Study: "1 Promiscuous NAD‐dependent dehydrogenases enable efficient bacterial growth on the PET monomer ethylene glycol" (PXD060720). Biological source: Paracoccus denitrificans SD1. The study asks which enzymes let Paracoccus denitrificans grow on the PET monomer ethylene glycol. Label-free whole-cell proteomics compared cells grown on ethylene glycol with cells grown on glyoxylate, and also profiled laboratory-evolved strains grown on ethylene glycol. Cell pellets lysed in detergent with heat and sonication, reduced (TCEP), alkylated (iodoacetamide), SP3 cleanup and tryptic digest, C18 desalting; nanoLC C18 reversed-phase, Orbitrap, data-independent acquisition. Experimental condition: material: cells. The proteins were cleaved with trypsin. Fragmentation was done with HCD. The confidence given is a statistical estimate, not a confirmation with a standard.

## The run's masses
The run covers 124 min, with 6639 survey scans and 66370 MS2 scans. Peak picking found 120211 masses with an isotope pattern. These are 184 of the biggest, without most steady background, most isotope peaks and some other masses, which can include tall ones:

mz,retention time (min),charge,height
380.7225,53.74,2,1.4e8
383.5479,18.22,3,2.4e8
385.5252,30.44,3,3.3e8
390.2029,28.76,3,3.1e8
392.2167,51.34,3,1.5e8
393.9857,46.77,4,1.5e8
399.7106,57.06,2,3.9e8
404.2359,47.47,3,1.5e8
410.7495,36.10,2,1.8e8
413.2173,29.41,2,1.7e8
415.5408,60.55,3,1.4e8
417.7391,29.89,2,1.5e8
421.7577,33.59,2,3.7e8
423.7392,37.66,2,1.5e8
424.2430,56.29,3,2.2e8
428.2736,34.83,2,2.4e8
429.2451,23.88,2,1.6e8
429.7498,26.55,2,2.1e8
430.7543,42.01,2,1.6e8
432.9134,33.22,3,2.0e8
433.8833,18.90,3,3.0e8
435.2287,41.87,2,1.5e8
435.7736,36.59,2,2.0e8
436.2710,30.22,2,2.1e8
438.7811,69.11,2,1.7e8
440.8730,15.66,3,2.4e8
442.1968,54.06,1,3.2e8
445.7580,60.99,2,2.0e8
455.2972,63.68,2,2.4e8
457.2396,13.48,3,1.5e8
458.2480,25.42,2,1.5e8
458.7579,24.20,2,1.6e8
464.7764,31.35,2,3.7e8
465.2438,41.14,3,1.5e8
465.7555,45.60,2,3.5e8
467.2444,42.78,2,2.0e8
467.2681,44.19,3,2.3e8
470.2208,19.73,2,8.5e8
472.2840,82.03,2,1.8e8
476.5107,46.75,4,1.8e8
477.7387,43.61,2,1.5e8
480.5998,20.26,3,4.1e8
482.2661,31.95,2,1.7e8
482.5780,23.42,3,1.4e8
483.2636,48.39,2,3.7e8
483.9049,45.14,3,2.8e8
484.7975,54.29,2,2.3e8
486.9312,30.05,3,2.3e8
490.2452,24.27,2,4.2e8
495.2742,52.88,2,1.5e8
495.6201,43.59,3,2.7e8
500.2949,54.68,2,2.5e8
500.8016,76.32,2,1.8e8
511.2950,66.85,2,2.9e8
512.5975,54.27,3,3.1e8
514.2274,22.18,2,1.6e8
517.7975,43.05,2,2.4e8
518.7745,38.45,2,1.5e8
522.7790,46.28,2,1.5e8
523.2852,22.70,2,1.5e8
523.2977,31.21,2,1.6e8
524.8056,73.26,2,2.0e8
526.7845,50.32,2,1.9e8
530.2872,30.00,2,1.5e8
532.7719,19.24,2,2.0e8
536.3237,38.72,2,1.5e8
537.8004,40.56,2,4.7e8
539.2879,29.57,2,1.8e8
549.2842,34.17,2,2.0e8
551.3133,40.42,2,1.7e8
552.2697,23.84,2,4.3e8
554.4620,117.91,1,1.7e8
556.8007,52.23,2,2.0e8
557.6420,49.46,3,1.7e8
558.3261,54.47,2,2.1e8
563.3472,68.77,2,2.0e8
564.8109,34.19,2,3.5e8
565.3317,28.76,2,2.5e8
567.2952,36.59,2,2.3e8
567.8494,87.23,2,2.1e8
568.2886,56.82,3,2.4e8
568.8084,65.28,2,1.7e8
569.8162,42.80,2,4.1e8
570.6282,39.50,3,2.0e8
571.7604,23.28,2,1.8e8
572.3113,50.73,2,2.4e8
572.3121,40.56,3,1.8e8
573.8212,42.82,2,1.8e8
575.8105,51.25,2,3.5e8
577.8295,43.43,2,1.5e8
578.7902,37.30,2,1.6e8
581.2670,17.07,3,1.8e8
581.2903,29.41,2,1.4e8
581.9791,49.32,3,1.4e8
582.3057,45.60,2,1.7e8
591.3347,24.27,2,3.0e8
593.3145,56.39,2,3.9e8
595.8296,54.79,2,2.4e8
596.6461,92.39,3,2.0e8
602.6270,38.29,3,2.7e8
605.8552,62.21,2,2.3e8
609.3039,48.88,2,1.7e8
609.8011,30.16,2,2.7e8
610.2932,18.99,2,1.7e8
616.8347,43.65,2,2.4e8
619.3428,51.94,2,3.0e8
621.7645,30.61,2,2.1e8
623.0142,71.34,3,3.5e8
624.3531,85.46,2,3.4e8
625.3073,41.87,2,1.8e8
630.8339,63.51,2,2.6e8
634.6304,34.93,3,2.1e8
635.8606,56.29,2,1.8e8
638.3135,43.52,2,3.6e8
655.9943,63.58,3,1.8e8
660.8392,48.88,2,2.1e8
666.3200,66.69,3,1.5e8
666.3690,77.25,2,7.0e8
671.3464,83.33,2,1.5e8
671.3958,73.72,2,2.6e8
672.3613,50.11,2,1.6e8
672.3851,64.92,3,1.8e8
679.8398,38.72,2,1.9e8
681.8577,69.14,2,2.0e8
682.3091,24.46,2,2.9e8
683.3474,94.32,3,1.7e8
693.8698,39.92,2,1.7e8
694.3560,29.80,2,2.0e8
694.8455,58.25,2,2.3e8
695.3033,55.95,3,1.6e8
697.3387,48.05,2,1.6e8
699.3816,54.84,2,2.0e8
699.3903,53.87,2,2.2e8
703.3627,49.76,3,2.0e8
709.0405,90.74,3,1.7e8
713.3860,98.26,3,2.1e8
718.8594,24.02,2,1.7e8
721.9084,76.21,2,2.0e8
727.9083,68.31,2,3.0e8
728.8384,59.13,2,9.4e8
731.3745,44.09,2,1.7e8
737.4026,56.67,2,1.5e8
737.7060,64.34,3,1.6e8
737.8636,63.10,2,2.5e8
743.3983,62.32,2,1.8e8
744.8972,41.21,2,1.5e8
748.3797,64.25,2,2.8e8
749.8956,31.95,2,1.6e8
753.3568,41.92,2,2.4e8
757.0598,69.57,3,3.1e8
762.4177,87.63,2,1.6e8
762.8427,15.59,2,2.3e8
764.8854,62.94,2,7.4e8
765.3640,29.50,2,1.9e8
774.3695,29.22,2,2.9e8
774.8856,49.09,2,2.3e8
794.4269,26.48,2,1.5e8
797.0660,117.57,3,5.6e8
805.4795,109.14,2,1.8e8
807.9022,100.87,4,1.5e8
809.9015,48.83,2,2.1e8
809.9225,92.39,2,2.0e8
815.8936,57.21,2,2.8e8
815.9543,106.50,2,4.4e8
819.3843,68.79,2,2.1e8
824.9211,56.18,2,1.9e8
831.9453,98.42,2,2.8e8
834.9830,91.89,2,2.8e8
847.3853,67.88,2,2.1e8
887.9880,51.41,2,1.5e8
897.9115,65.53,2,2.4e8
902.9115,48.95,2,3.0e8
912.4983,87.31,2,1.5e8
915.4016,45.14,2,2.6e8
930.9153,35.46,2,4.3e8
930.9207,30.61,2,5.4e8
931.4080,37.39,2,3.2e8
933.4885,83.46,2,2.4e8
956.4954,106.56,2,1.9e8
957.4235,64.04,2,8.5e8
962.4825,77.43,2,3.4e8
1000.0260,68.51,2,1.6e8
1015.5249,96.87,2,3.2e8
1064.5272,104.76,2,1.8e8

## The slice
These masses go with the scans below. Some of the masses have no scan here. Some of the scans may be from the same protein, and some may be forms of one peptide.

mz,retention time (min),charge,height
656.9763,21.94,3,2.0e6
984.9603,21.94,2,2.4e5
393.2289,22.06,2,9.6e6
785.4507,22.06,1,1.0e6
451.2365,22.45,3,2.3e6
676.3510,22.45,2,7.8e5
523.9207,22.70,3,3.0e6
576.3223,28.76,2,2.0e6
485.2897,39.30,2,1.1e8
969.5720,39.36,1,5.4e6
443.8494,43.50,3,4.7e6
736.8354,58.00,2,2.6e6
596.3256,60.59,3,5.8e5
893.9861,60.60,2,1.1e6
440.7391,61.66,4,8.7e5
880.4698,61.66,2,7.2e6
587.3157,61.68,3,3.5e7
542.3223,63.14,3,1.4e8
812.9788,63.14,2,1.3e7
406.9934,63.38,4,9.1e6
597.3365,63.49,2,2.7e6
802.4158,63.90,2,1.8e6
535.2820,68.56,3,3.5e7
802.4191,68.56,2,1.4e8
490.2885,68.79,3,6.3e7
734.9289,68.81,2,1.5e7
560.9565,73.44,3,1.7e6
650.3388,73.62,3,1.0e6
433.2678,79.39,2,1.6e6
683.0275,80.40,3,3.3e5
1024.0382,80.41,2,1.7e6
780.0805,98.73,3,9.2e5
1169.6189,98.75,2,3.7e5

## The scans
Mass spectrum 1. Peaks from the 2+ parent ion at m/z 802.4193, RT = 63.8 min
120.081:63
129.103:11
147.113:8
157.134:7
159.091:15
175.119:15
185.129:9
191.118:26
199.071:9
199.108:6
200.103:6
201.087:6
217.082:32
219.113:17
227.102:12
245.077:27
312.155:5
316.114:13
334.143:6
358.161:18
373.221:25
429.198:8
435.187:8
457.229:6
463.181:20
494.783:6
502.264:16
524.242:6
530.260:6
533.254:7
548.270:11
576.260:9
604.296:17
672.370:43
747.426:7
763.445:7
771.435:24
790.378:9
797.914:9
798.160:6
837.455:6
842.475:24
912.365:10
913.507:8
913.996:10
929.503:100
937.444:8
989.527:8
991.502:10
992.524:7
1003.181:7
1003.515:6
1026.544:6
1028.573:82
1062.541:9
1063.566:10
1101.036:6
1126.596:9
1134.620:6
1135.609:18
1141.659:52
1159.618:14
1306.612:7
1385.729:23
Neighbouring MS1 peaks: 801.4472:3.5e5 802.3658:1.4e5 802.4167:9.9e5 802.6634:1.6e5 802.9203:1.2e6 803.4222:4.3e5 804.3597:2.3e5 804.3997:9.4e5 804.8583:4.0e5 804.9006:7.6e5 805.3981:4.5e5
Assignments: 120.08 [Imm-F], 175.12 [y(1)], 191.12 [a(2)], 199.11 [int PT], 217.08 [int DE-CO], 219.11 [b(2)], 227.10 [int EP], 245.08 [int DE], 316.11 [int ADE], 334.14 [b(3)], 358.16 [int DEI], 373.22 [y(3)], 429.20 [int ADEI], 435.19 [a(4)], 457.23 [int DEIV], 463.18 [b(4)], 502.26 [y(4)], 548.27 [a(5)], 576.26 [b(5)], 672.37 [y(6)], 771.44 [y(7)], 842.48 [y(8)], 929.50 [y(9)], 1028.57 [y(10)], 1141.66 [y(11)], 1385.73 [y(13)]
Peptide call: FADEIVSAVGIEPTR
Assignment confidence: 99%
Source protein: Small ribosomal subunit protein uS13 (rpsM, A1B050)

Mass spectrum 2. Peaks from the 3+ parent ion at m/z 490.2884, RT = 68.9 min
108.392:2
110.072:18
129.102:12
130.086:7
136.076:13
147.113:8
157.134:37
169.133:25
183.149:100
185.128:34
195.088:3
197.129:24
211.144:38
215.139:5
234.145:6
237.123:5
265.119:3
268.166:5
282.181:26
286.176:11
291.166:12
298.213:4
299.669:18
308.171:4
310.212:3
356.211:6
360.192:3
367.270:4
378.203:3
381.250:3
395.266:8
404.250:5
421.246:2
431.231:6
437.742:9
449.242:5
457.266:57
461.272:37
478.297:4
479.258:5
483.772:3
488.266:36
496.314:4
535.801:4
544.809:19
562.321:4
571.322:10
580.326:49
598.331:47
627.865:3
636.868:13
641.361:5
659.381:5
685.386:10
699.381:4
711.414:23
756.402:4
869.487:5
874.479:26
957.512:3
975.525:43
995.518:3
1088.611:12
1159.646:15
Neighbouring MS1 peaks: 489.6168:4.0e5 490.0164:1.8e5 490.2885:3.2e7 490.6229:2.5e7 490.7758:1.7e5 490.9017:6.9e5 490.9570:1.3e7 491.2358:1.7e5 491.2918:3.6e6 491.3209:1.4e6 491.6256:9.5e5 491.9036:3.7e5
Assignments: 110.07 [Imm-H], 129.10 [y(1)-H2O], 130.09 [y(1)-NH3], 136.08 [Imm-Y], 147.11 [y(1)], 157.13 [int IA-CO], 169.13 [a(2)], 183.15 [int PI-CO], 185.13 [int IA], 195.09 [int HG], 197.13 [b(2)], 211.14 [int PI], 215.14 [int LT], 234.15 [y(2)], 237.12 [int TY-CO], 265.12 [int TY], 268.17 [int ALT-H2O], 282.18 [int PIA], 286.18 [int ALT], 291.17 [y(3)], 298.21 [int IAL], 299.67 [y(6)^2], 308.17 [int IHG], 310.21 [b(3)], 356.21 [y(7)^2], 360.19 [int LTY-H2O], 378.20 [int LTY], 381.25 [b(4)], 395.27 [int PIAL], 404.25 [y(4)], 437.74 [y(8)^2], 449.24 [int ALTY], 457.27 [y(13)^3], 461.27 [y(5)], 479.26 [y(9)-H2O^2], 488.27 [y(9)^2], 496.31 [int PIALT], 535.80 [y(10)-H2O^2], 544.81 [y(10)^2], 571.32 [y(11)-H2O^2], 580.33 [y(11)^2], 598.33 [y(6)], 627.87 [y(12)-H2O^2], 636.87 [y(12)^2], 711.41 [y(7)], 874.48 [y(8)], 957.51 [y(9)-H2O], 975.53 [y(9)], 1088.61 [y(10)], 1159.65 [y(11)]
Peptide call: VPIALTYIHGIGSK
Assignment confidence: 99%
Source protein: Small ribosomal subunit protein uS13 (rpsM, A1B050)

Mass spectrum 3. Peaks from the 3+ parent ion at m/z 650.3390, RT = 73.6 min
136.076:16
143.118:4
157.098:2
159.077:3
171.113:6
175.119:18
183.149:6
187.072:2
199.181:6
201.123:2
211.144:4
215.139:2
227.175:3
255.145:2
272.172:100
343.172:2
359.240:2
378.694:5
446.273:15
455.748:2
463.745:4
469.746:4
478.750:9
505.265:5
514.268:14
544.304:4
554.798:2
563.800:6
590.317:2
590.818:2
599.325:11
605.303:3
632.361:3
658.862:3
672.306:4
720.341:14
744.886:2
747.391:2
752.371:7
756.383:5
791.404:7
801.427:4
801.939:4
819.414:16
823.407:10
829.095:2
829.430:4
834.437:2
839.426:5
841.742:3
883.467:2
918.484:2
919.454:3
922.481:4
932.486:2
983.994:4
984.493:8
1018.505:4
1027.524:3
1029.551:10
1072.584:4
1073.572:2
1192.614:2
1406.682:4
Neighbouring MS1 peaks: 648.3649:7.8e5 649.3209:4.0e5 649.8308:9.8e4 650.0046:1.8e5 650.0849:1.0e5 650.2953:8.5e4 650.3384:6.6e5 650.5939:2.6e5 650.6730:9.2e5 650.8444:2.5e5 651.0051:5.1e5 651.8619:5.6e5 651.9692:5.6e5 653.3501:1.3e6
Assignments: 143.12 [a(2)], 159.08 [int GT], 171.11 [b(2)], 175.12 [y(1)], 187.07 [int AD], 255.15 [y(2)-NH3], 272.17 [y(2)], 469.75 [b(9)-H2O^2], 478.75 [b(9)^2], 505.27 [b(10)-H2O^2], 514.27 [b(10)^2], 554.80 [b(11)-H2O^2], 563.80 [b(11)^2], 590.32 [b(12)-H2O^2], 590.82 [b(12)-H2O^2 iso1], 599.33 [b(12)^2], 605.30 [y(5)], 752.37 [y(6)], 801.43 [b(8)-H2O], 823.41 [y(7)], 839.43 [b(16)^2], 922.48 [y(8)], 1027.52 [b(10)]
Peptide call: LGTPEHIAHAVAFFADPR
Assignment confidence: 90%
Source protein: Short-chain dehydrogenase/reductase SDR (Pden_3541, A1B7W7)

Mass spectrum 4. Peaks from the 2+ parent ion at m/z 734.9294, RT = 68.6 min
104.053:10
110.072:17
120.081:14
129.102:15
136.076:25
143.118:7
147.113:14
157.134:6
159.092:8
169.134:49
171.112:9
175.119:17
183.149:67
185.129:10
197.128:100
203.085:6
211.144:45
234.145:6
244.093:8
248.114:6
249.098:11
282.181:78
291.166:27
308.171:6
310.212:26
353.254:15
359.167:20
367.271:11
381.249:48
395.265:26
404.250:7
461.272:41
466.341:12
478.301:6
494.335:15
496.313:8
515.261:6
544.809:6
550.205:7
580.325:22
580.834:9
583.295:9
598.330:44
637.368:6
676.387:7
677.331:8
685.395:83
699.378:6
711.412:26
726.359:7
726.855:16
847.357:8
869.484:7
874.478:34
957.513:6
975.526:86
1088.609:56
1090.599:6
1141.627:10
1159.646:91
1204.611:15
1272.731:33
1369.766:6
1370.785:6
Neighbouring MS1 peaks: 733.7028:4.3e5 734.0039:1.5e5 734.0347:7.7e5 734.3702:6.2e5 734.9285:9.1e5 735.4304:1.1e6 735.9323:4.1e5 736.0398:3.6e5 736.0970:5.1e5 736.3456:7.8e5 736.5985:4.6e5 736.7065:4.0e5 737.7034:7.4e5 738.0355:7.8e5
Same neutral mass as scan 2, in a different charge state and at about the same time. The peaks in common include scan 2's y(6), y(7), y(8), y(9), y(10), y(10)^2, y(11) and y(11)^2.
Assignments: 110.07 [Imm-H], 129.10 [y(1)-H2O], 136.08 [Imm-Y], 143.12 [int GI-CO], 147.11 [y(1)], 157.13 [int IA-CO], 169.13 [a(2)], 171.11 [int GI], 183.15 [int PI-CO], 185.13 [int IA], 197.13 [b(2)], 211.14 [int PI], 234.15 [y(2)], 282.18 [int PIA], 291.17 [y(3)], 308.17 [int IHG], 310.21 [b(3)], 353.25 [a(4)], 381.25 [b(4)], 395.27 [int PIAL], 404.25 [y(4)], 461.27 [y(5)], 466.34 [a(5)], 494.34 [b(5)], 496.31 [int PIALT], 515.26 [int TYIH], 544.81 [y(10)^2], 580.33 [y(11)^2], 598.33 [y(6)], 676.39 [y(13)-H2O^2], 685.40 [y(13)^2], 711.41 [y(7)], 874.48 [y(8)], 957.51 [y(9)-H2O], 975.53 [y(9)], 1088.61 [y(10)], 1141.63 [y(11)-H2O], 1159.65 [y(11)], 1272.73 [y(12)]
Peptide call: VPIALTYIHGIGSK
Assignment confidence: 99%
Source protein: Small ribosomal subunit protein uS13 (rpsM, A1B050)

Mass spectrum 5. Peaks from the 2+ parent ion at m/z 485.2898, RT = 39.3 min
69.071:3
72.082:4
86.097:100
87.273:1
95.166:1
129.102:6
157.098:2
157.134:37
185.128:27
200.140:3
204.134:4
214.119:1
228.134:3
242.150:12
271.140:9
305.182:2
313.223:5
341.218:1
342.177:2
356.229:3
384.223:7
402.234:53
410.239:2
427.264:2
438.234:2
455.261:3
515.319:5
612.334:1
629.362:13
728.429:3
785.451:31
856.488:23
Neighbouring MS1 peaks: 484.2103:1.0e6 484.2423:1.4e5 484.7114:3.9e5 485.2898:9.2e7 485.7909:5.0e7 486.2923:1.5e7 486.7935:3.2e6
Assignments: 72.08 [Imm-V], 86.10 [Imm-L/I], 129.10 [y(1)-H2O], 157.10 [int GV], 157.13 [a(2)], 185.13 [b(2)], 200.14 [int NI-CO], 204.13 [y(2)], 214.12 [int VN], 228.13 [int NI], 242.15 [b(3)], 271.14 [int GVN], 305.18 [y(3)], 313.22 [a(4)], 341.22 [b(4)], 342.18 [int AGVN], 384.22 [y(4)-H2O], 402.23 [y(4)], 427.26 [a(5)], 438.23 [b(5)-NH3], 455.26 [b(5)], 515.32 [y(5)], 612.33 [y(6)-NH3], 629.36 [y(6)], 728.43 [y(7)], 785.45 [y(8)], 856.49 [y(9)]
Peptide call: IAGVNIPTGK
Assignment confidence: 99%
Source protein: Small ribosomal subunit protein uS13 (rpsM, A1B050)

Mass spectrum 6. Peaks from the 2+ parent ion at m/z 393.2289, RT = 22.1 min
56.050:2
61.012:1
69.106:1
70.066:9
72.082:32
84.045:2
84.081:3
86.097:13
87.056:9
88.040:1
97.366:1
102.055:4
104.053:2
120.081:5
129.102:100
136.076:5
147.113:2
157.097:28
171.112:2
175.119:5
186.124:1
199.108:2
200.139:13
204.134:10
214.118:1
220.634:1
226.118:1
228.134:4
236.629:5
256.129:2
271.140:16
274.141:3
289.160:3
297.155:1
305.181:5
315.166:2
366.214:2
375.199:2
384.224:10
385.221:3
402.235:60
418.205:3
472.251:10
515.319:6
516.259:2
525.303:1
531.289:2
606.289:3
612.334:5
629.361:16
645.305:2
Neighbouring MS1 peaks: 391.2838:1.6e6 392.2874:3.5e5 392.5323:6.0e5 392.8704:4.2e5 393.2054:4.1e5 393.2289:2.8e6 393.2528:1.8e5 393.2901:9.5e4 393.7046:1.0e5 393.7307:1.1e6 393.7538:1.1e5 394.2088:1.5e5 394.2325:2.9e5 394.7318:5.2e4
Compared with scan 5, the neutral mass is about 184.12 Da lighter. Recurring here: scan 5's y(2), y(3), y(4), y(5) and y(6). Moved by the same mass: that scan's b(4) to 157.10 (b(2) here), b(5) to 271.14 (b(3) here).
Assignments: 70.07 [Imm-P], 72.08 [Imm-V], 84.08 [Imm-K-NH3], 86.10 [Imm-L/I], 87.06 [Imm-N], 129.10 [a(2)], 147.11 [y(1)], 157.10 [b(2)], 171.11 [int PT-CO], 186.12 [y(2)-H2O], 199.11 [int PT], 200.14 [int NI-CO], 204.13 [y(2)], 214.12 [int VN], 228.13 [int NI], 256.13 [int PTG], 271.14 [b(3)], 305.18 [y(3)], 366.21 [b(4)-H2O], 384.22 [b(4)], 402.24 [y(4)], 515.32 [y(5)], 612.33 [y(6)-NH3], 629.36 [y(6)]
Peptide call: GVNIPTGK
Assignment confidence: 99%
Source protein: Small ribosomal subunit protein uS13 (rpsM, A1B050)

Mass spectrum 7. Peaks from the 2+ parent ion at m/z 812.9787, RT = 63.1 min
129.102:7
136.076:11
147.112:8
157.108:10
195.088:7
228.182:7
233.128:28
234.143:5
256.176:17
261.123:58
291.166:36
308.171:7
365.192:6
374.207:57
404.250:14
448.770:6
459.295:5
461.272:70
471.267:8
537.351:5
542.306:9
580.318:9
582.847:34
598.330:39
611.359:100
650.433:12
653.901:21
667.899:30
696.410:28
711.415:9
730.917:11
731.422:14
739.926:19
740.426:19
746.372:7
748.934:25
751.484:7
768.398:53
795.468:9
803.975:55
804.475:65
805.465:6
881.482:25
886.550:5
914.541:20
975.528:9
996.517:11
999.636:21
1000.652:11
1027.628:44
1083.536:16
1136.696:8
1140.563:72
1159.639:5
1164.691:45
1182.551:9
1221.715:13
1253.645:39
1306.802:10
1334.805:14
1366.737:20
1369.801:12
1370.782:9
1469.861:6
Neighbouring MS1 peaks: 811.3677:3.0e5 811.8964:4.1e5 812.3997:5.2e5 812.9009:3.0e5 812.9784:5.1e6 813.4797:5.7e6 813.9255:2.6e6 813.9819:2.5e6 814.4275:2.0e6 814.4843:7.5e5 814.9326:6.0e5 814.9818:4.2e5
Against scan 4, this peptide measures about 156.10 Da heavier. The peaks in common include that scan's y(2), y(3), y(4), y(5), y(6), y(7), y(9) and y(11). Moved by the same mass: that scan's b(4) to 537.35 (b(5) here), b(5) to 650.43 (b(6) here).
Assignments: 129.10 [y(1)-H2O], 136.08 [Imm-Y], 147.11 [y(1)], 195.09 [int HG], 228.18 [a(2)], 234.14 [y(2)], 256.18 [b(2)], 291.17 [y(3)], 308.17 [int IHG], 365.19 [int HGIG], 404.25 [y(4)], 448.77 [b(8)-H2O^2], 461.27 [y(5)], 537.35 [b(5)], 582.85 [b(10)^2], 598.33 [y(6)], 611.36 [b(11)^2], 650.43 [b(6)], 667.90 [b(12)^2], 696.41 [b(13)^2], 711.42 [y(7)], 730.92 [b(14)-H2O^2], 731.42 [b(14)-H2O^2 iso1], 739.93 [b(14)^2], 740.43 [b(14)^2 iso1], 751.48 [b(7)], 803.98 [parent-H2O^2], 804.48 [parent-H2O^2 iso1], 886.55 [a(8)], 914.54 [b(8)], 975.53 [y(9)], 999.64 [a(9)], 1027.63 [b(9)], 1136.70 [a(10)], 1159.64 [y(11)], 1164.69 [b(10)], 1221.72 [b(11)], 1306.80 [a(12)], 1334.81 [b(12)]
Peptide call: RVPIALTYIHGIGSK
Assignment confidence: 99%
Source protein: Small ribosomal subunit protein uS13 (rpsM, A1B050)

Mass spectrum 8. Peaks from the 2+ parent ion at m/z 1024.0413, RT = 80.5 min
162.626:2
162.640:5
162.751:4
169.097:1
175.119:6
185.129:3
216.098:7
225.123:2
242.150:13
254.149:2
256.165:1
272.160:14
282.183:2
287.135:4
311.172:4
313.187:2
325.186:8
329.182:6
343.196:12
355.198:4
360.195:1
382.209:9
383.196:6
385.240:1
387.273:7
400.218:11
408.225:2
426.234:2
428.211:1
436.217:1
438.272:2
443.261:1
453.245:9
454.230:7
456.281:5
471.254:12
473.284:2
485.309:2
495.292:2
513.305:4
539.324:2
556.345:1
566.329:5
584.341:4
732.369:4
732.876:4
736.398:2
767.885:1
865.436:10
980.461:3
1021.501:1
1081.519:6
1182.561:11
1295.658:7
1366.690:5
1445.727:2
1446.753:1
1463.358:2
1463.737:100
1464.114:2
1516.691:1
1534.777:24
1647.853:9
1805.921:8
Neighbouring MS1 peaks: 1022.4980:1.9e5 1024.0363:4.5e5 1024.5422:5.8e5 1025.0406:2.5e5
Assignments: 169.10 [int AP], 175.12 [y(1)], 185.13 [int AL], 216.10 [int QS], 225.12 [b(2)-NH3], 242.15 [b(2)], 254.15 [int SAL-H2O], 256.17 [int ALA], 272.16 [int SAL], 282.18 [int LAP], 287.14 [int QSA], 311.17 [b(3)-H2O], 329.18 [b(3)], 343.20 [int SALA], 382.21 [b(4)-H2O], 383.20 [b(4)-NH3], 387.27 [y(3)], 400.22 [b(4)], 485.31 [a(5)], 495.29 [b(5)-H2O], 513.31 [b(5)], 556.35 [a(6)], 566.33 [b(6)-H2O], 584.34 [b(6)], 732.37 [y(13)^2], 732.88 [y(13)^2 iso1], 736.40 [y(6)], 767.89 [y(14)^2], 865.44 [y(7)], 980.46 [y(8)], 1081.52 [y(9)], 1182.56 [y(10)], 1295.66 [y(11)], 1366.69 [y(12)], 1445.73 [y(13)-H2O], 1463.74 [y(13)], 1534.78 [y(14)], 1647.85 [y(15)], 1805.92 [y(17)]
Peptide call: IQSALAPALTTDEAYDLVR
Assignment confidence: 99%
Source protein: Transcriptional regulator, MarR family (Pden_0295, A1AYR5)

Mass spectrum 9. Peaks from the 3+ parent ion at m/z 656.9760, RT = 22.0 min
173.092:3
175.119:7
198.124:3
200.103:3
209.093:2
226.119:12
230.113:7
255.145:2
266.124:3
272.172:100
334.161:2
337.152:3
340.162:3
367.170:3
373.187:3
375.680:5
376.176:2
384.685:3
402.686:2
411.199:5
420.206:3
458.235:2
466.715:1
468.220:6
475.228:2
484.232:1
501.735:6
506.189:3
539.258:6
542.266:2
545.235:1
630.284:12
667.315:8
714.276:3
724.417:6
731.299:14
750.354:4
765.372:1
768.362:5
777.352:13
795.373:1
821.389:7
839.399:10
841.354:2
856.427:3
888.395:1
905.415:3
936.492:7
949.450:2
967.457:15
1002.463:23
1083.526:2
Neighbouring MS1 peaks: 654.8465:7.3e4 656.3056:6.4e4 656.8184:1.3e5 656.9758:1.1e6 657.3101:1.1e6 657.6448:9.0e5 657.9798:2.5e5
Assignments: 173.09 [int TA], 175.12 [y(1)], 198.12 [int QP-CO], 200.10 [int QA], 226.12 [int QP], 230.11 [int QT], 255.15 [y(2)-NH3], 266.12 [int HQ], 272.17 [y(2)], 334.16 [b(6)^2], 340.16 [b(3)], 367.17 [int THQ], 373.19 [int PQF], 375.68 [b(7)-H2O^2], 376.18 [b(7)-NH3^2], 384.69 [b(7)^2], 411.20 [b(8)-H2O^2], 420.21 [b(8)^2], 458.24 [y(4)], 468.22 [b(4)], 475.23 [b(9)-H2O^2], 484.23 [b(9)^2], 501.74 [y(9)^2], 539.26 [b(5)], 545.24 [int PQFGD], 630.28 [y(6)], 667.32 [b(6)], 750.35 [b(7)-H2O], 768.36 [b(7)], 777.35 [y(7)], 821.39 [b(8)-H2O], 839.40 [b(8)], 905.42 [y(8)], 949.45 [b(9)-H2O], 967.46 [b(9)], 1002.46 [y(9)]
Peptide call: TTHQAQTAQPQFGDADPR
Assignment confidence: 99%
Source protein: Transcriptional regulator, MarR family (Pden_0295, A1AYR5)

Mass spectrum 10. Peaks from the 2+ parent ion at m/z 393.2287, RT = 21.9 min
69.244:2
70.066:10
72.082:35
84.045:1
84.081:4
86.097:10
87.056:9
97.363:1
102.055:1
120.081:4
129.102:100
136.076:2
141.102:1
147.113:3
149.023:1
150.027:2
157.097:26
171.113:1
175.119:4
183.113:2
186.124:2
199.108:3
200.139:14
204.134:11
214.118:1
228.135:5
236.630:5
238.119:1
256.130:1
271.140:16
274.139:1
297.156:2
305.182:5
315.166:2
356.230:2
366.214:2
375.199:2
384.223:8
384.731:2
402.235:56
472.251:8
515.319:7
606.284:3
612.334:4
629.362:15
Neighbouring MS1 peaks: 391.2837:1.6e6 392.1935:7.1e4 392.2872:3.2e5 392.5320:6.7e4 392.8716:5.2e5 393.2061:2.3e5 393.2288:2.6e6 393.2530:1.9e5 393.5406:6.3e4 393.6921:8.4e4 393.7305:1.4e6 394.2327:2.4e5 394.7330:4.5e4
The same precursor as scan 6 and at about the same time. Recurring here: that scan's b(3), b(4), y(1), y(2), y(3), y(4), y(5) and y(6).
Assignments: 70.07 [Imm-P], 72.08 [Imm-V], 84.08 [Imm-K-NH3], 86.10 [Imm-L/I], 87.06 [Imm-N], 129.10 [a(2)], 147.11 [y(1)], 157.10 [b(2)], 171.11 [int PT-CO], 186.12 [y(2)-H2O], 199.11 [int PT], 200.14 [int NI-CO], 204.13 [y(2)], 214.12 [int VN], 228.14 [int NI], 238.12 [int PTG-H2O], 256.13 [int PTG], 271.14 [b(3)], 305.18 [y(3)], 356.23 [a(4)], 366.21 [b(4)-H2O], 384.22 [b(4)], 402.24 [y(4)], 515.32 [y(5)], 612.33 [y(6)-NH3], 629.36 [y(6)]
Peptide call: GVNIPTGK
Assignment confidence: 99%
Source protein: Small ribosomal subunit protein uS13 (rpsM, A1B050)

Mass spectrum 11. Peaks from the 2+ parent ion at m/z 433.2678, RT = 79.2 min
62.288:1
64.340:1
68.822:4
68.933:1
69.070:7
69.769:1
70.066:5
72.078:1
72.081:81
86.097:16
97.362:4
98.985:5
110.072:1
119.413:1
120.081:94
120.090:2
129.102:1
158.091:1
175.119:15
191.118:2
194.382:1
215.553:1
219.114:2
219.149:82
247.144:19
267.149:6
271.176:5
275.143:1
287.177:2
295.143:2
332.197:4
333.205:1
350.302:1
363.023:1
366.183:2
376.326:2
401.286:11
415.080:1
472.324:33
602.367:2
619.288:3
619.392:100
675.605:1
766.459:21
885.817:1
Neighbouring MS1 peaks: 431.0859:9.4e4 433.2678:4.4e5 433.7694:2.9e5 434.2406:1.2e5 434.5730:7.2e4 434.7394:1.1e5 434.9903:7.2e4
Assignments: 72.08 [Imm-V], 86.10 [Imm-L/I], 120.08 [Imm-F], 158.09 [y(1)-NH3], 175.12 [y(1)], 191.12 [int FA-CO], 219.11 [int FA], 219.15 [a(2)], 247.14 [b(2)], 267.15 [int FF-CO], 271.18 [y(2)-NH3], 295.14 [int FF], 332.20 [int FAI], 366.18 [int FFA], 401.29 [y(3)], 472.32 [y(4)], 602.37 [y(5)-NH3], 619.39 [y(5)], 766.46 [y(6)]
Peptide call: VFFAILR
Assignment confidence: 99%
Source protein: Transcriptional regulator, MarR family (Pden_0295, A1AYR5)

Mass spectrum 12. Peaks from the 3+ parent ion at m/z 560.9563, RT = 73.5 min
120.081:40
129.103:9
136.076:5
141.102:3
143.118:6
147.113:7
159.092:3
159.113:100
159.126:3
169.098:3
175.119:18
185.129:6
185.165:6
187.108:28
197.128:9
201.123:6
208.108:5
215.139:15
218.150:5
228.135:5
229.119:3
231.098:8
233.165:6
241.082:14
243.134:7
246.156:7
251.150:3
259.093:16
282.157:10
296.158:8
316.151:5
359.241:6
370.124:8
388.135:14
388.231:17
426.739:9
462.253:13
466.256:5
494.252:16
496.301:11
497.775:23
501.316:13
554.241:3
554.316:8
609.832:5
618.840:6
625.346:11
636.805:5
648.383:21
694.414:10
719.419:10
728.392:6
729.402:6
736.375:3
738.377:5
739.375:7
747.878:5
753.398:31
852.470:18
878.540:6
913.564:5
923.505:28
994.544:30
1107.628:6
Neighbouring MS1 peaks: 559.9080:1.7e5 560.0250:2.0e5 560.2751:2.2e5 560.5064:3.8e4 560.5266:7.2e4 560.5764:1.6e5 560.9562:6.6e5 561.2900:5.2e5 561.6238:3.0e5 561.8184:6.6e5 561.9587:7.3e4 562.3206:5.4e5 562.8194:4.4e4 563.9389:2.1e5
Assignments: 159.11 [a(2)], 169.10 [b(2)-H2O], 175.12 [y(1)], 185.13 [int IA], 187.11 [b(2)], 201.12 [int VE-CO], 215.14 [int EI-CO], 228.14 [int VQ], 229.12 [int VE], 231.10 [int EE-CO], 241.08 [int EE-H2O], 243.13 [int EI], 246.16 [y(2)], 251.15 [int HL], 259.09 [int EE], 316.15 [b(3)], 359.24 [y(3)], 370.12 [int EEE-H2O], 388.14 [int EEE], 426.74 [y(7)^2], 462.25 [y(8)^2], 496.30 [y(4)], 497.78 [y(9)^2], 554.32 [y(10)^2], 609.83 [y(11)-H2O^2], 618.84 [y(11)^2], 625.35 [y(5)], 736.38 [y(6)-NH3], 739.38 [y(13)-NH3^2], 747.88 [y(13)^2], 753.40 [y(6)], 852.47 [y(7)], 923.51 [y(8)], 994.54 [y(9)], 1107.63 [y(10)]
Peptide call: SVEEEIAAVQEHLAR
Assignment confidence: 99%
Source protein: 2-keto-myo-inositol dehydratase (Pden_1674, A1B2M7)

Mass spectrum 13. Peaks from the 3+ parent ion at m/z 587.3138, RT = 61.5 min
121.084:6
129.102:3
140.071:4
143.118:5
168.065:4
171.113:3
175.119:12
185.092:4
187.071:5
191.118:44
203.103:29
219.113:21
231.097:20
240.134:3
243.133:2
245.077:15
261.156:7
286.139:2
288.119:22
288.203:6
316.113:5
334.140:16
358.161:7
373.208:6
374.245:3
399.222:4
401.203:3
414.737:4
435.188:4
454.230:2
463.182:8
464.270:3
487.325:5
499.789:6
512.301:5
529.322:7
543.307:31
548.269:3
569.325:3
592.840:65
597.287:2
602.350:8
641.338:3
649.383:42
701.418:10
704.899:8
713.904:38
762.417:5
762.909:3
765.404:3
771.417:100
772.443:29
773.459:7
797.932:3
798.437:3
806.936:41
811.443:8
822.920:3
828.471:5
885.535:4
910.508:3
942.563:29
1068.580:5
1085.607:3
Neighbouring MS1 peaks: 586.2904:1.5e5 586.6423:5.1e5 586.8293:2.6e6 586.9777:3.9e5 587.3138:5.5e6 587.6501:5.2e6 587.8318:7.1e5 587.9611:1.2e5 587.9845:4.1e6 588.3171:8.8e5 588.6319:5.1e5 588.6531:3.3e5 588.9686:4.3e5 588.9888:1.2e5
Relative to scan 1, the neutral mass is about 156.10 Da heavier. Shared peaks include that scan's b(2), b(3), b(4) and y(1). Shifted by that mass: scan 1's y(3) to 529.32 (y(4) here), y(6) to 828.47 (y(7) here), y(9) to 1085.61 (y(10) here).
Assignments: 143.12 [int AV-CO], 171.11 [int AV], 175.12 [y(1)], 187.07 [int AD], 191.12 [a(2)], 219.11 [b(2)], 243.13 [int EI], 245.08 [int DE], 316.11 [int ADE], 334.14 [b(3)], 358.16 [int DEI], 399.22 [int VGIE], 414.74 [y(7)^2], 435.19 [a(4)], 463.18 [b(4)], 464.27 [y(8)^2], 499.79 [y(9)^2], 529.32 [y(4)], 543.31 [y(10)^2], 592.84 [y(11)^2], 641.34 [y(5)-NH3], 649.38 [y(12)^2], 704.90 [y(13)-H2O^2], 713.90 [y(13)^2], 762.42 [y(14)-H2O^2], 762.91 [y(14)-NH3^2], 771.42 [y(14)^2], 797.93 [y(15)-H2O^2], 798.44 [y(15)-H2O^2 iso1], 806.94 [y(15)^2], 811.44 [y(7)-NH3], 828.47 [y(7)], 910.51 [y(8)-NH3], 1068.58 [y(10)-NH3], 1085.61 [y(10)]
Peptide call: FADEIVSAVGIEPTRR
Assignment confidence: 99%
Source protein: Small ribosomal subunit protein uS13 (rpsM, A1B050)

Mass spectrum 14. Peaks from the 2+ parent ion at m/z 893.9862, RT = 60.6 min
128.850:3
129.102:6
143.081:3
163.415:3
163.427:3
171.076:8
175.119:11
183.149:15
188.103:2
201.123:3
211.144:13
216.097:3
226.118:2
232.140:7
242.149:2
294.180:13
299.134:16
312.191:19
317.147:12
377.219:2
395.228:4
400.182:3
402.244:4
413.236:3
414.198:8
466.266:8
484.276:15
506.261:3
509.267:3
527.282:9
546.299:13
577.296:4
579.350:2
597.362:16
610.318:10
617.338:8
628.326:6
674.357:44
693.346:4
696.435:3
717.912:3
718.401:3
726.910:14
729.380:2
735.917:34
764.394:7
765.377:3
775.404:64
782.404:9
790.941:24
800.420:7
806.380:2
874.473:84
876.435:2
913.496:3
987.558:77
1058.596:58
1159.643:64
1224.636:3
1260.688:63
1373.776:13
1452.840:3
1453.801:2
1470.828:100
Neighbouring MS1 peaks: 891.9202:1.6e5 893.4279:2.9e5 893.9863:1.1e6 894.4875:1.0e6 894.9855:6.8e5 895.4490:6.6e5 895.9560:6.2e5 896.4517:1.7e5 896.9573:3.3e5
Assignments: 171.08 [b(2)-H2O], 175.12 [y(1)], 183.15 [int PL-CO], 188.10 [int SQ-CO], 201.12 [int VT], 211.14 [int PL], 216.10 [int SQ], 226.12 [int QP], 232.14 [y(2)], 294.18 [int PLT-H2O], 299.13 [b(3)-H2O], 312.19 [int PLT], 317.15 [b(3)], 402.24 [y(4)], 414.20 [b(4)], 484.28 [int PLTTA], 509.27 [b(5)-H2O], 527.28 [b(5)], 546.30 [y(6)], 597.36 [int PLTTAI], 610.32 [b(6)-H2O], 617.34 [y(7)], 628.33 [b(6)], 674.36 [y(8)], 726.91 [y(16)-H2O^2], 729.38 [b(7)], 735.92 [y(16)^2], 775.40 [y(9)], 782.40 [b(8)-H2O], 790.94 [y(17)-H2O^2], 800.42 [b(8)], 874.47 [y(10)], 913.50 [b(9)], 987.56 [y(11)], 1058.60 [y(12)], 1159.64 [y(13)], 1224.64 [b(13)-NH3], 1260.69 [y(14)], 1373.78 [y(15)], 1453.80 [y(16)-NH3], 1470.83 [y(16)]
Peptide call: TSQPLTTAIVTGAGSGIGR
Assignment confidence: 99%
Source protein: Short-chain dehydrogenase/reductase SDR (Pden_3541, A1B7W7)

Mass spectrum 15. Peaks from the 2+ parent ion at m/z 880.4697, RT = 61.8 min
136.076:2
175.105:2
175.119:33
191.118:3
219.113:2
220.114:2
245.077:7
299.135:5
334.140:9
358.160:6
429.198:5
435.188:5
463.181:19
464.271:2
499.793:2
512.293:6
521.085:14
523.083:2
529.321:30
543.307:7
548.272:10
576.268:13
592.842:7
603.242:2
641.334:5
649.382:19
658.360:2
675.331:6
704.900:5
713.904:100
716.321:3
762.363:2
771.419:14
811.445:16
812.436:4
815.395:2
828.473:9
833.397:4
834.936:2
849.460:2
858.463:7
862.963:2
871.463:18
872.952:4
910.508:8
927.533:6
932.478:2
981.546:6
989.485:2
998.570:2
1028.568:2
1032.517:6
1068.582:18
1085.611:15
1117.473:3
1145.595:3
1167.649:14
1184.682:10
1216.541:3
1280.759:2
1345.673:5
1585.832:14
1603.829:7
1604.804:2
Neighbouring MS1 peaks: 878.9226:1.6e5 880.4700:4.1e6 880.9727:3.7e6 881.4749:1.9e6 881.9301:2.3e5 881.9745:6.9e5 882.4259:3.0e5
Same neutral mass as scan 13, in a different charge state and at about the same time. Recurring here: that scan's y(8)^2, y(9)^2, y(10), y(10)^2, y(11)^2, y(12)^2, y(13)^2 and y(14)^2.
Assignments: 175.12 [y(1)], 191.12 [a(2)], 219.11 [b(2)], 245.08 [int DE], 334.14 [b(3)], 358.16 [int DEI], 429.20 [int ADEI], 435.19 [a(4)], 463.18 [b(4)], 464.27 [y(8)^2], 499.79 [y(9)^2], 512.29 [y(4)-NH3], 529.32 [y(4)], 543.31 [y(10)^2], 548.27 [a(5)], 576.27 [b(5)], 592.84 [y(11)^2], 641.33 [y(5)-NH3], 649.38 [y(12)^2], 658.36 [y(5)], 675.33 [b(6)], 704.90 [y(13)-H2O^2], 713.90 [y(13)^2], 762.36 [b(7)], 771.42 [y(14)^2], 811.45 [y(7)-NH3], 815.40 [b(8)-H2O], 828.47 [y(7)], 833.40 [b(8)], 871.46 [parent-H2O^2], 910.51 [y(8)-NH3], 927.53 [y(8)], 932.48 [b(9)], 981.55 [y(9)-NH3], 989.49 [b(10)], 998.57 [y(9)], 1068.58 [y(10)-NH3], 1085.61 [y(10)], 1167.65 [y(11)-NH3], 1184.68 [y(11)], 1585.83 [b(15)]
Peptide call: FADEIVSAVGIEPTRR
Assignment confidence: 99%
Source protein: Small ribosomal subunit protein uS13 (rpsM, A1B050)

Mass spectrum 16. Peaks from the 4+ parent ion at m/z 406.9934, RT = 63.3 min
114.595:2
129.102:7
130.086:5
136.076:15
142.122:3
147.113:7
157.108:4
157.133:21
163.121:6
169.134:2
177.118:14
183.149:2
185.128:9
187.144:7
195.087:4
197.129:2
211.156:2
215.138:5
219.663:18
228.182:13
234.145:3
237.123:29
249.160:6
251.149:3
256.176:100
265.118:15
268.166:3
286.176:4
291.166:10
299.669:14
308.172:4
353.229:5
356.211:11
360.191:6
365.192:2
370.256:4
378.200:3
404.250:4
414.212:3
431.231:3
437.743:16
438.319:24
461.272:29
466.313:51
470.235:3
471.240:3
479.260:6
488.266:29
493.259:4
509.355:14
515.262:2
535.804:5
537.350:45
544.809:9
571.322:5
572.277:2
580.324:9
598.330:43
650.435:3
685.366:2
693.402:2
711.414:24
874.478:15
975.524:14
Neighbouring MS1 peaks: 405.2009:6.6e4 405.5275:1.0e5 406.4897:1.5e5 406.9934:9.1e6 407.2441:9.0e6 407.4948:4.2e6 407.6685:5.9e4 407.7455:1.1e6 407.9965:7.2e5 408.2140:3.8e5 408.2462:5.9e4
Same neutral mass as scan 7, at another charge and at about the same time. Shared peaks include that scan's y(1), y(2), y(3), y(4), y(5), y(6), y(7) and y(9).
Assignments: 129.10 [y(1)-H2O], 130.09 [y(1)-NH3], 136.08 [Imm-Y], 147.11 [y(1)], 157.13 [int IA-CO], 169.13 [int VP-CO], 177.12 [b(3)^2], 185.13 [int IA], 187.14 [int LT-CO], 195.09 [int HG], 197.13 [int VP], 215.14 [int LT], 228.18 [a(2)], 234.15 [y(2)], 237.12 [int TY-CO], 251.15 [int IH], 256.18 [b(2)], 265.12 [int TY], 268.17 [int ALT-H2O], 286.18 [int ALT], 291.17 [y(3)], 299.67 [y(6)^2], 308.17 [int IHG], 353.23 [b(3)], 356.21 [y(7)^2], 360.19 [int LTY-H2O], 365.19 [int HGIG], 378.20 [int LTY], 404.25 [y(4)], 414.21 [int YIH], 437.74 [y(8)^2], 438.32 [a(4)], 461.27 [y(5)], 466.31 [b(4)], 479.26 [y(9)-H2O^2], 488.27 [y(9)^2], 509.36 [a(5)], 515.26 [int TYIH], 535.80 [y(10)-H2O^2], 537.35 [b(5)], 544.81 [y(10)^2], 571.32 [y(11)-H2O^2], 580.32 [y(11)^2], 598.33 [y(6)], 650.44 [b(6)], 693.40 [y(7)-H2O], 711.41 [y(7)], 874.48 [y(8)], 975.52 [y(9)]
Peptide call: RVPIALTYIHGIGSK
Assignment confidence: 99%
Source protein: Small ribosomal subunit protein uS13 (rpsM, A1B050)

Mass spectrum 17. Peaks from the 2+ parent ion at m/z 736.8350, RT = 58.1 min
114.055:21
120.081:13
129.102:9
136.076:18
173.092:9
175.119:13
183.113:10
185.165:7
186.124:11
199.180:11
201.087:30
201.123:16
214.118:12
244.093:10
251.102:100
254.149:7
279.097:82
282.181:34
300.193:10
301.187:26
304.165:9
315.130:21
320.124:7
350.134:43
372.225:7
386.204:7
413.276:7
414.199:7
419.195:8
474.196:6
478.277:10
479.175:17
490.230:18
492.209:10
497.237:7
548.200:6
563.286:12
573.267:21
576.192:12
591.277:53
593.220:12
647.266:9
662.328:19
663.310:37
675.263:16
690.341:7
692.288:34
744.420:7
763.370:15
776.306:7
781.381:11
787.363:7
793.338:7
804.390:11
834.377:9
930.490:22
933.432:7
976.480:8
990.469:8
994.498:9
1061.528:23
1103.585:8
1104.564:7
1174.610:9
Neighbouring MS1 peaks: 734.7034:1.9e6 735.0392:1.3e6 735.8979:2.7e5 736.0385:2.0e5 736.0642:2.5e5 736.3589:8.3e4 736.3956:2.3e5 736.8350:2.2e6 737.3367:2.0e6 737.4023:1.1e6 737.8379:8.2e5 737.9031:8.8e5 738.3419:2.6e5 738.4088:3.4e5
Assignments: no assignments
Peptide call: no peptide assigned
Part of the spectrum fits: VTVIMGEASLTAPGK, charge 2, m/z 737.40; its peaks: 201.12 [b(2)], 300.19 [b(3)], 301.19 [y(3)], 372.23 [y(4)], 413.28 [b(4)], 744.42 [y(8)], 930.49 [y(10)], 1061.53 [y(11)], 1174.61 [y(12)]

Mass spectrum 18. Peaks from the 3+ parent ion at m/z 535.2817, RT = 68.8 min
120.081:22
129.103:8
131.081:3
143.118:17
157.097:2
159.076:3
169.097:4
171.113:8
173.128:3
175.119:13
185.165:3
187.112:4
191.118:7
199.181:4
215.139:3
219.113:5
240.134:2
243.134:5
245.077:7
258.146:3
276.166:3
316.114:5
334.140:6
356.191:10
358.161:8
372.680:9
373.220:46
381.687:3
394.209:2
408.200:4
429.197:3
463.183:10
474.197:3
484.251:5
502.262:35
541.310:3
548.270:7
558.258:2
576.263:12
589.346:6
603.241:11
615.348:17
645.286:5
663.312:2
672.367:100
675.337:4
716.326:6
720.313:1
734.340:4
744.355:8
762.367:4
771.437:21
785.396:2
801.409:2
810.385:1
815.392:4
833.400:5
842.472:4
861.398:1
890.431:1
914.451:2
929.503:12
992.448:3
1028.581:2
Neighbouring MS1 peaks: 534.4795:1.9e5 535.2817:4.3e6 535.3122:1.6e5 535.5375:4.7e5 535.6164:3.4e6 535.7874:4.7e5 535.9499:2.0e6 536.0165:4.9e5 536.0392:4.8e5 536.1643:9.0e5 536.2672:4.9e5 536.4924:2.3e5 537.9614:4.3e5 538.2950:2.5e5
Same neutral mass as scan 1, at another charge, but 5 min later. The peaks in common include scan 1's y(1), y(3), y(4), y(6), y(7), y(8), y(9) and y(10).
Assignments: 120.08 [Imm-F], 129.10 [int VG-CO], 131.08 [int SA-CO], 143.12 [int AV-CO], 157.10 [int VG], 159.08 [int SA], 171.11 [int AV], 175.12 [y(1)], 187.11 [y(3)^2], 191.12 [a(2)], 215.14 [int EI-CO], 219.11 [b(2)], 240.13 [int VSA-H2O], 243.13 [int EI], 245.08 [int DE], 258.15 [int VSA], 276.17 [y(2)], 316.11 [int ADE], 334.14 [b(3)], 356.19 [y(3)-NH3], 358.16 [int DEI], 373.22 [y(3)], 429.20 [int ADEI], 463.18 [b(4)], 484.25 [y(4)-H2O], 502.26 [y(4)], 548.27 [a(5)], 558.26 [b(5)-H2O], 576.26 [b(5)], 615.35 [y(5)], 672.37 [y(6)], 675.34 [b(6)], 744.36 [b(7)-H2O], 762.37 [b(7)], 771.44 [y(7)], 815.39 [b(8)-H2O], 833.40 [b(8)], 842.47 [y(8)], 929.50 [y(9)], 1028.58 [y(10)]
Peptide call: FADEIVSAVGIEPTR
Assignment confidence: 99%
Source protein: Small ribosomal subunit protein uS13 (rpsM, A1B050)

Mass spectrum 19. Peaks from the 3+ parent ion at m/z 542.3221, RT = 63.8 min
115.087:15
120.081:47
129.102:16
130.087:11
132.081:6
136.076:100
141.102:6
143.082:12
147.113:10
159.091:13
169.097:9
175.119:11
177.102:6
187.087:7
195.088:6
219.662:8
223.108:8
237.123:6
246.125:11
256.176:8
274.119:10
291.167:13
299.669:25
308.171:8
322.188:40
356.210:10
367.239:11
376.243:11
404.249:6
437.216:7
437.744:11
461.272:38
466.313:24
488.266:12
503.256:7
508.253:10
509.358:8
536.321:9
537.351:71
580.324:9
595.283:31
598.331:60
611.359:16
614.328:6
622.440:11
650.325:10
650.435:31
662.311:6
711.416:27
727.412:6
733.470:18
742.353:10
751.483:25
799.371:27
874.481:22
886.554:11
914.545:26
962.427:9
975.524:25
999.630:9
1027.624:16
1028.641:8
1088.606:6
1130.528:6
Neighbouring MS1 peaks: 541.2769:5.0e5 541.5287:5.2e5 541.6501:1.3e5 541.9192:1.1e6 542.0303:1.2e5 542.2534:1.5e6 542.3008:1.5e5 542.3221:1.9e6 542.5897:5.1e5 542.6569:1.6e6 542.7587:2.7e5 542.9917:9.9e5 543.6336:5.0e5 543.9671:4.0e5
The same neutral mass as scan 16, in a different charge state and at about the same time. Recurring here: scan 16's y(6)^2, y(7), y(7)^2, y(8), y(8)^2, y(9), y(9)^2 and y(11)^2.
Assignments: 120.08 [b(2)-NH3^2], 129.10 [y(1)-H2O], 130.09 [y(1)-NH3], 136.08 [Imm-Y], 147.11 [y(1)], 195.09 [int HG], 256.18 [b(2)], 291.17 [y(3)], 299.67 [y(6)^2], 308.17 [int IHG], 356.21 [y(7)^2], 367.24 [b(7)-H2O^2], 376.24 [b(7)^2], 404.25 [y(4)], 437.74 [y(8)^2], 461.27 [y(5)], 466.31 [b(4)], 488.27 [y(9)^2], 509.36 [a(5)], 536.32 [parent-H2O^3], 537.35 [b(5)], 580.32 [y(11)^2], 598.33 [y(6)], 611.36 [b(11)^2], 622.44 [a(6)], 650.44 [b(6)], 711.42 [y(7)], 733.47 [b(7)-H2O], 751.48 [b(7)], 874.48 [y(8)], 886.55 [a(8)], 914.55 [b(8)], 975.52 [y(9)], 999.63 [a(9)], 1027.62 [b(9)], 1088.61 [y(10)]
Peptide call: RVPIALTYIHGIGSK
Assignment confidence: 99%
Source protein: Small ribosomal subunit protein uS13 (rpsM, A1B050)
Apparently also in the isolation window: AASYTPAYGFSADFR, charge 3, m/z 541.92; its peaks: 143.08 [b(2)], 175.12 [y(1)], 322.19 [y(2)], 437.22 [y(3)], 508.25 [y(4)], 595.28 [y(5)], 662.31 [b(7)], 742.35 [y(6)], 799.37 [y(7)], 1130.53 [y(10)]

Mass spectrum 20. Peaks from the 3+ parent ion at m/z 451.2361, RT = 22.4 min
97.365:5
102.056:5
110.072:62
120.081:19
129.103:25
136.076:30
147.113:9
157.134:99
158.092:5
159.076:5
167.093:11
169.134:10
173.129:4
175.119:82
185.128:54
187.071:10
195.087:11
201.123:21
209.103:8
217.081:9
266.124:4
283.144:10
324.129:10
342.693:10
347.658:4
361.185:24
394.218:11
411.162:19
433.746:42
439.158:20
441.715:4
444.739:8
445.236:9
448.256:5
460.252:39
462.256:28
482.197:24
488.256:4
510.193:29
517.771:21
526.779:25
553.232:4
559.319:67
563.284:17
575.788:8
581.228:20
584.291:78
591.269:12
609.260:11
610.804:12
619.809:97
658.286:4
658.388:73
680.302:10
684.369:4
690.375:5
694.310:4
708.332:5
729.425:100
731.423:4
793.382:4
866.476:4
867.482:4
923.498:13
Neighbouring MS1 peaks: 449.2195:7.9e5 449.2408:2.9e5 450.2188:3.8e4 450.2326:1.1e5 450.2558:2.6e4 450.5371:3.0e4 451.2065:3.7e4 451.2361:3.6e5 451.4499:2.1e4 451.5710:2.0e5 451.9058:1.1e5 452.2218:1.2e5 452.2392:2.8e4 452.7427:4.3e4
Assignments: 102.06 [Imm-E], 110.07 [Imm-H], 157.13 [a(2)], 158.09 [y(1)-NH3], 159.08 [int AD-CO], 167.09 [int GH-CO], 175.12 [y(1)], 185.13 [b(2)], 187.07 [int AD], 195.09 [int GH], 209.10 [int HA], 266.12 [int GHA], 324.13 [int EGH], 347.66 [b(7)^2], 361.19 [y(3)], 433.75 [y(8)^2], 439.16 [int DEGH], 445.24 [parent-H2O^3], 460.25 [y(4)], 462.26 [y(9)^2], 517.77 [y(10)-H2O^2], 526.78 [y(10)^2], 559.32 [y(5)], 584.29 [y(11)^2], 610.80 [y(12)-H2O^2], 619.81 [y(12)^2], 658.39 [y(6)], 694.31 [b(7)], 729.43 [y(7)], 793.38 [b(8)], 866.48 [y(8)], 867.48 [y(8) iso1], 923.50 [y(9)]
Peptide call: LADEGHAVVVADR
Assignment confidence: 99%
Source protein: Short-chain dehydrogenase/reductase SDR (Pden_3541, A1B7W7)

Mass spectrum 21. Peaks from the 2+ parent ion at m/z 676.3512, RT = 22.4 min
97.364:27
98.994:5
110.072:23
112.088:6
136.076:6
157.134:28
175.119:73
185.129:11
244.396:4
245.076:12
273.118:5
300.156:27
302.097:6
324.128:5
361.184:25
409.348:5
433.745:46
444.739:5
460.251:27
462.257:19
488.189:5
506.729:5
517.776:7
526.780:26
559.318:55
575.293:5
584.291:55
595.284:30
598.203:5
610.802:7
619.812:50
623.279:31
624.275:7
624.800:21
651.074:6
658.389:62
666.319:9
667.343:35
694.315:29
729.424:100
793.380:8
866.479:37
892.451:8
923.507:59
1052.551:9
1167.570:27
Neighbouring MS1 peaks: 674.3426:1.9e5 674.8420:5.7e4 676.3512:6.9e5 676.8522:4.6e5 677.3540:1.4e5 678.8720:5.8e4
Same neutral mass as scan 20, in a different charge state and at about the same time. Shared peaks include that scan's y(7), y(8), y(8)^2, y(9), y(9)^2, y(10)^2, y(11)^2 and y(12)^2.
Assignments: 110.07 [Imm-H], 112.09 [Imm-R-NH3], 157.13 [a(2)], 175.12 [y(1)], 185.13 [b(2)], 245.08 [int DE], 273.12 [y(2)-NH3], 300.16 [b(3)], 302.10 [int DEG], 324.13 [int EGH], 361.18 [y(3)], 433.75 [y(8)^2], 460.25 [y(4)], 462.26 [y(9)^2], 517.78 [y(10)-H2O^2], 526.78 [y(10)^2], 559.32 [y(5)], 575.29 [y(11)-H2O^2], 584.29 [y(11)^2], 595.28 [a(6)], 610.80 [y(12)-H2O^2], 619.81 [y(12)^2], 623.28 [b(6)], 658.39 [y(6)], 666.32 [a(7)], 667.34 [parent-H2O^2], 694.32 [b(7)], 729.42 [y(7)], 793.38 [b(8)], 866.48 [y(8)], 892.45 [b(9)], 923.51 [y(9)], 1052.55 [y(10)], 1167.57 [y(11)]
Peptide call: LADEGHAVVVADR
Assignment confidence: 99%
Source protein: Short-chain dehydrogenase/reductase SDR (Pden_3541, A1B7W7)

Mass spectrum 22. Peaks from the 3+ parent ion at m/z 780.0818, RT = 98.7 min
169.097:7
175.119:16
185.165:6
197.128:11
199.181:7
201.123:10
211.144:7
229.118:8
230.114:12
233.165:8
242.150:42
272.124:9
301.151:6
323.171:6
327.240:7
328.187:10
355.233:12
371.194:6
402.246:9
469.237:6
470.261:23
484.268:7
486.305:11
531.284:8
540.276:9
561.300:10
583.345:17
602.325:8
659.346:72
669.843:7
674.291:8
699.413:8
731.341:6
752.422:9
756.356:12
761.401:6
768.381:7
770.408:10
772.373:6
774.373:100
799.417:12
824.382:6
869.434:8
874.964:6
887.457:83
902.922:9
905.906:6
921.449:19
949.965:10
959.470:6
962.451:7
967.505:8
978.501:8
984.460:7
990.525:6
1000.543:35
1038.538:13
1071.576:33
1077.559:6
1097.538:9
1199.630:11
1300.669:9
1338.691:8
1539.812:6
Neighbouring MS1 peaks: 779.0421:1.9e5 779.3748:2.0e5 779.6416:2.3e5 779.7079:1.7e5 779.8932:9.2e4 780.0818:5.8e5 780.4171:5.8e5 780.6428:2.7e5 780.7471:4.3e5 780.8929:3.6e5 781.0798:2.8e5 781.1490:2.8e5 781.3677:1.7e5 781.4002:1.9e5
Assignments: 169.10 [int PA], 175.12 [y(1)], 201.12 [int LD-CO], 229.12 [int LD], 230.11 [int TQ], 242.15 [b(3)], 301.15 [int ATQ], 327.24 [a(4)], 328.19 [int VLD], 355.23 [b(4)], 402.25 [y(3)], 469.24 [int PAATQ], 470.26 [b(5)], 531.28 [y(4)], 540.28 [int PAATQA], 583.35 [b(6)], 602.33 [y(5)], 659.35 [y(6)], 756.36 [y(7)-H2O], 761.40 [y(15)-H2O^2], 770.41 [y(15)^2], 774.37 [y(7)], 799.42 [b(8)], 887.46 [y(8)], 967.51 [b(10)], 1000.54 [y(9)], 1038.54 [b(11)], 1071.58 [y(10)], 1199.63 [y(11)], 1300.67 [y(12)], 1338.69 [b(14)], 1539.81 [y(15)]
Peptide call: AAVLDITDPAATQALIDGAENLR
Assignment confidence: 99%
Source protein: Short-chain dehydrogenase/reductase SDR (Pden_3541, A1B7W7)

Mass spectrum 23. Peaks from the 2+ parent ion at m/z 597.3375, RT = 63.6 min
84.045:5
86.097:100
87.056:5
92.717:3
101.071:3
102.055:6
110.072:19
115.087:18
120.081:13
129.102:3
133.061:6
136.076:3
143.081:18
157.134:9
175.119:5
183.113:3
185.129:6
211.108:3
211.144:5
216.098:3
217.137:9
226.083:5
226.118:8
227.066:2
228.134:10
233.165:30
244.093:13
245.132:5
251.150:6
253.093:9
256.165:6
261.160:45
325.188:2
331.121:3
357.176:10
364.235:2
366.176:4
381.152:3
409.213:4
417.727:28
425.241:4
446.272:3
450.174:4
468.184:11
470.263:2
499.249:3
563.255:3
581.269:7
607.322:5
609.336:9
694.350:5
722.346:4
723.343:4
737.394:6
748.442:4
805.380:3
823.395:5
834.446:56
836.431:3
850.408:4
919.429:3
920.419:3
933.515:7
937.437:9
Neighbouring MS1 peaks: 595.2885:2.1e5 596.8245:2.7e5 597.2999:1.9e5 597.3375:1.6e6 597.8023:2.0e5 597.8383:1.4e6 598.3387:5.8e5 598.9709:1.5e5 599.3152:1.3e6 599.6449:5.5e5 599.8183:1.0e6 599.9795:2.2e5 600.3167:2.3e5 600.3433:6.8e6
Assignments: 84.05 [Imm-Q-NH3], 86.10 [Imm-L/I], 101.07 [Imm-Q], 120.08 [Imm-F], 136.08 [Imm-Y], 157.13 [int AL-CO], 175.12 [y(1)], 185.13 [int AL], 226.12 [int PQ], 233.17 [a(2)], 261.16 [b(2)], 325.19 [int VPQ], 409.21 [y(7)-NH3^2], 417.73 [y(7)^2], 446.27 [y(4)], 609.34 [y(5)], 737.39 [y(6)], 834.45 [y(7)], 933.52 [y(8)]
Peptide call: LFVPQYALSR
Assignment confidence: 99%
Source protein: Transcriptional regulator, MarR family (Pden_0295, A1AYR5)

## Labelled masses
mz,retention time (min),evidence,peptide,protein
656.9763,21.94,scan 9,TTHQAQTAQPQFGDADPR,"Transcriptional regulator, MarR family (A1AYR5)"
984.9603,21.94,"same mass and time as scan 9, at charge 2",TTHQAQTAQPQFGDADPR,"Transcriptional regulator, MarR family (A1AYR5)"
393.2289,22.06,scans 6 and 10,GVNIPTGK,rpsM
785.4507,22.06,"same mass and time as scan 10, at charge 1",GVNIPTGK,rpsM
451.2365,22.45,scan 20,LADEGHAVVVADR,Short-chain dehydrogenase/reductase SDR (A1B7W7)
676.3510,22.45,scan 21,LADEGHAVVVADR,Short-chain dehydrogenase/reductase SDR (A1B7W7)
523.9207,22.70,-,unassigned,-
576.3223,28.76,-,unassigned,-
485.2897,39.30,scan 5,IAGVNIPTGK,rpsM
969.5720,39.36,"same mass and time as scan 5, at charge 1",IAGVNIPTGK,rpsM
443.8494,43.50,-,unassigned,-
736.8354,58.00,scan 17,unassigned,-
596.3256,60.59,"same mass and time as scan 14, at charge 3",TSQPLTTAIVTGAGSGIGR,Short-chain dehydrogenase/reductase SDR (A1B7W7)
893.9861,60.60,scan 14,TSQPLTTAIVTGAGSGIGR,Short-chain dehydrogenase/reductase SDR (A1B7W7)
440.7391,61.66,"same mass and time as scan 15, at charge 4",FADEIVSAVGIEPTRR,rpsM
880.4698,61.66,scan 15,FADEIVSAVGIEPTRR,rpsM
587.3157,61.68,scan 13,FADEIVSAVGIEPTRR,rpsM
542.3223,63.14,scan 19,RVPIALTYIHGIGSK,rpsM
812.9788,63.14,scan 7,RVPIALTYIHGIGSK,rpsM
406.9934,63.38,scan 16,RVPIALTYIHGIGSK,rpsM
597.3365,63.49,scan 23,LFVPQYALSR,"Transcriptional regulator, MarR family (A1AYR5)"
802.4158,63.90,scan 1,FADEIVSAVGIEPTR,rpsM
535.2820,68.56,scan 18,FADEIVSAVGIEPTR,rpsM
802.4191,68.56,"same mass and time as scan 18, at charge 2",FADEIVSAVGIEPTR,rpsM
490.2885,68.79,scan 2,VPIALTYIHGIGSK,rpsM
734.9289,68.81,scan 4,VPIALTYIHGIGSK,rpsM
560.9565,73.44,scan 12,SVEEEIAAVQEHLAR,2-keto-myo-inositol dehydratase (A1B2M7)
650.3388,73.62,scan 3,LGTPEHIAHAVAFFADPR,Short-chain dehydrogenase/reductase SDR (A1B7W7)
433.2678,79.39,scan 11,VFFAILR,"Transcriptional regulator, MarR family (A1AYR5)"
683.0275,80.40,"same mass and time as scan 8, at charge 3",IQSALAPALTTDEAYDLVR,"Transcriptional regulator, MarR family (A1AYR5)"
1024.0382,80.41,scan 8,IQSALAPALTTDEAYDLVR,"Transcriptional regulator, MarR family (A1AYR5)"
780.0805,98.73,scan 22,AAVLDITDPAATQALIDGAENLR,Short-chain dehydrogenase/reductase SDR (A1B7W7)
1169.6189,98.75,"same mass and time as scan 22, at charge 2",AAVLDITDPAATQALIDGAENLR,Short-chain dehydrogenase/reductase SDR (A1B7W7)

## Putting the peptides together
- Scans 1, 2, 4, 5, 6, 7, 10, 13, 15, 16, 18 and 19: 6 peptides of Small ribosomal subunit protein uS13 (rpsM, A1B050). These scans cover residues 4-44 of its 122 residues.
- Scans 3, 14, 20, 21 and 22: 4 peptides of Short-chain dehydrogenase/reductase SDR (Pden_3541, A1B7W7). These scans cover residues 2-20, 26-38, 59-81 and 205-222 of its 245 residues.
- Scans 8, 9, 11 and 23: 4 peptides of Transcriptional regulator, MarR family (Pden_0295, A1AYR5). These scans cover residues 2-19, 25-31, 78-87 and 133-151 of its 158 residues.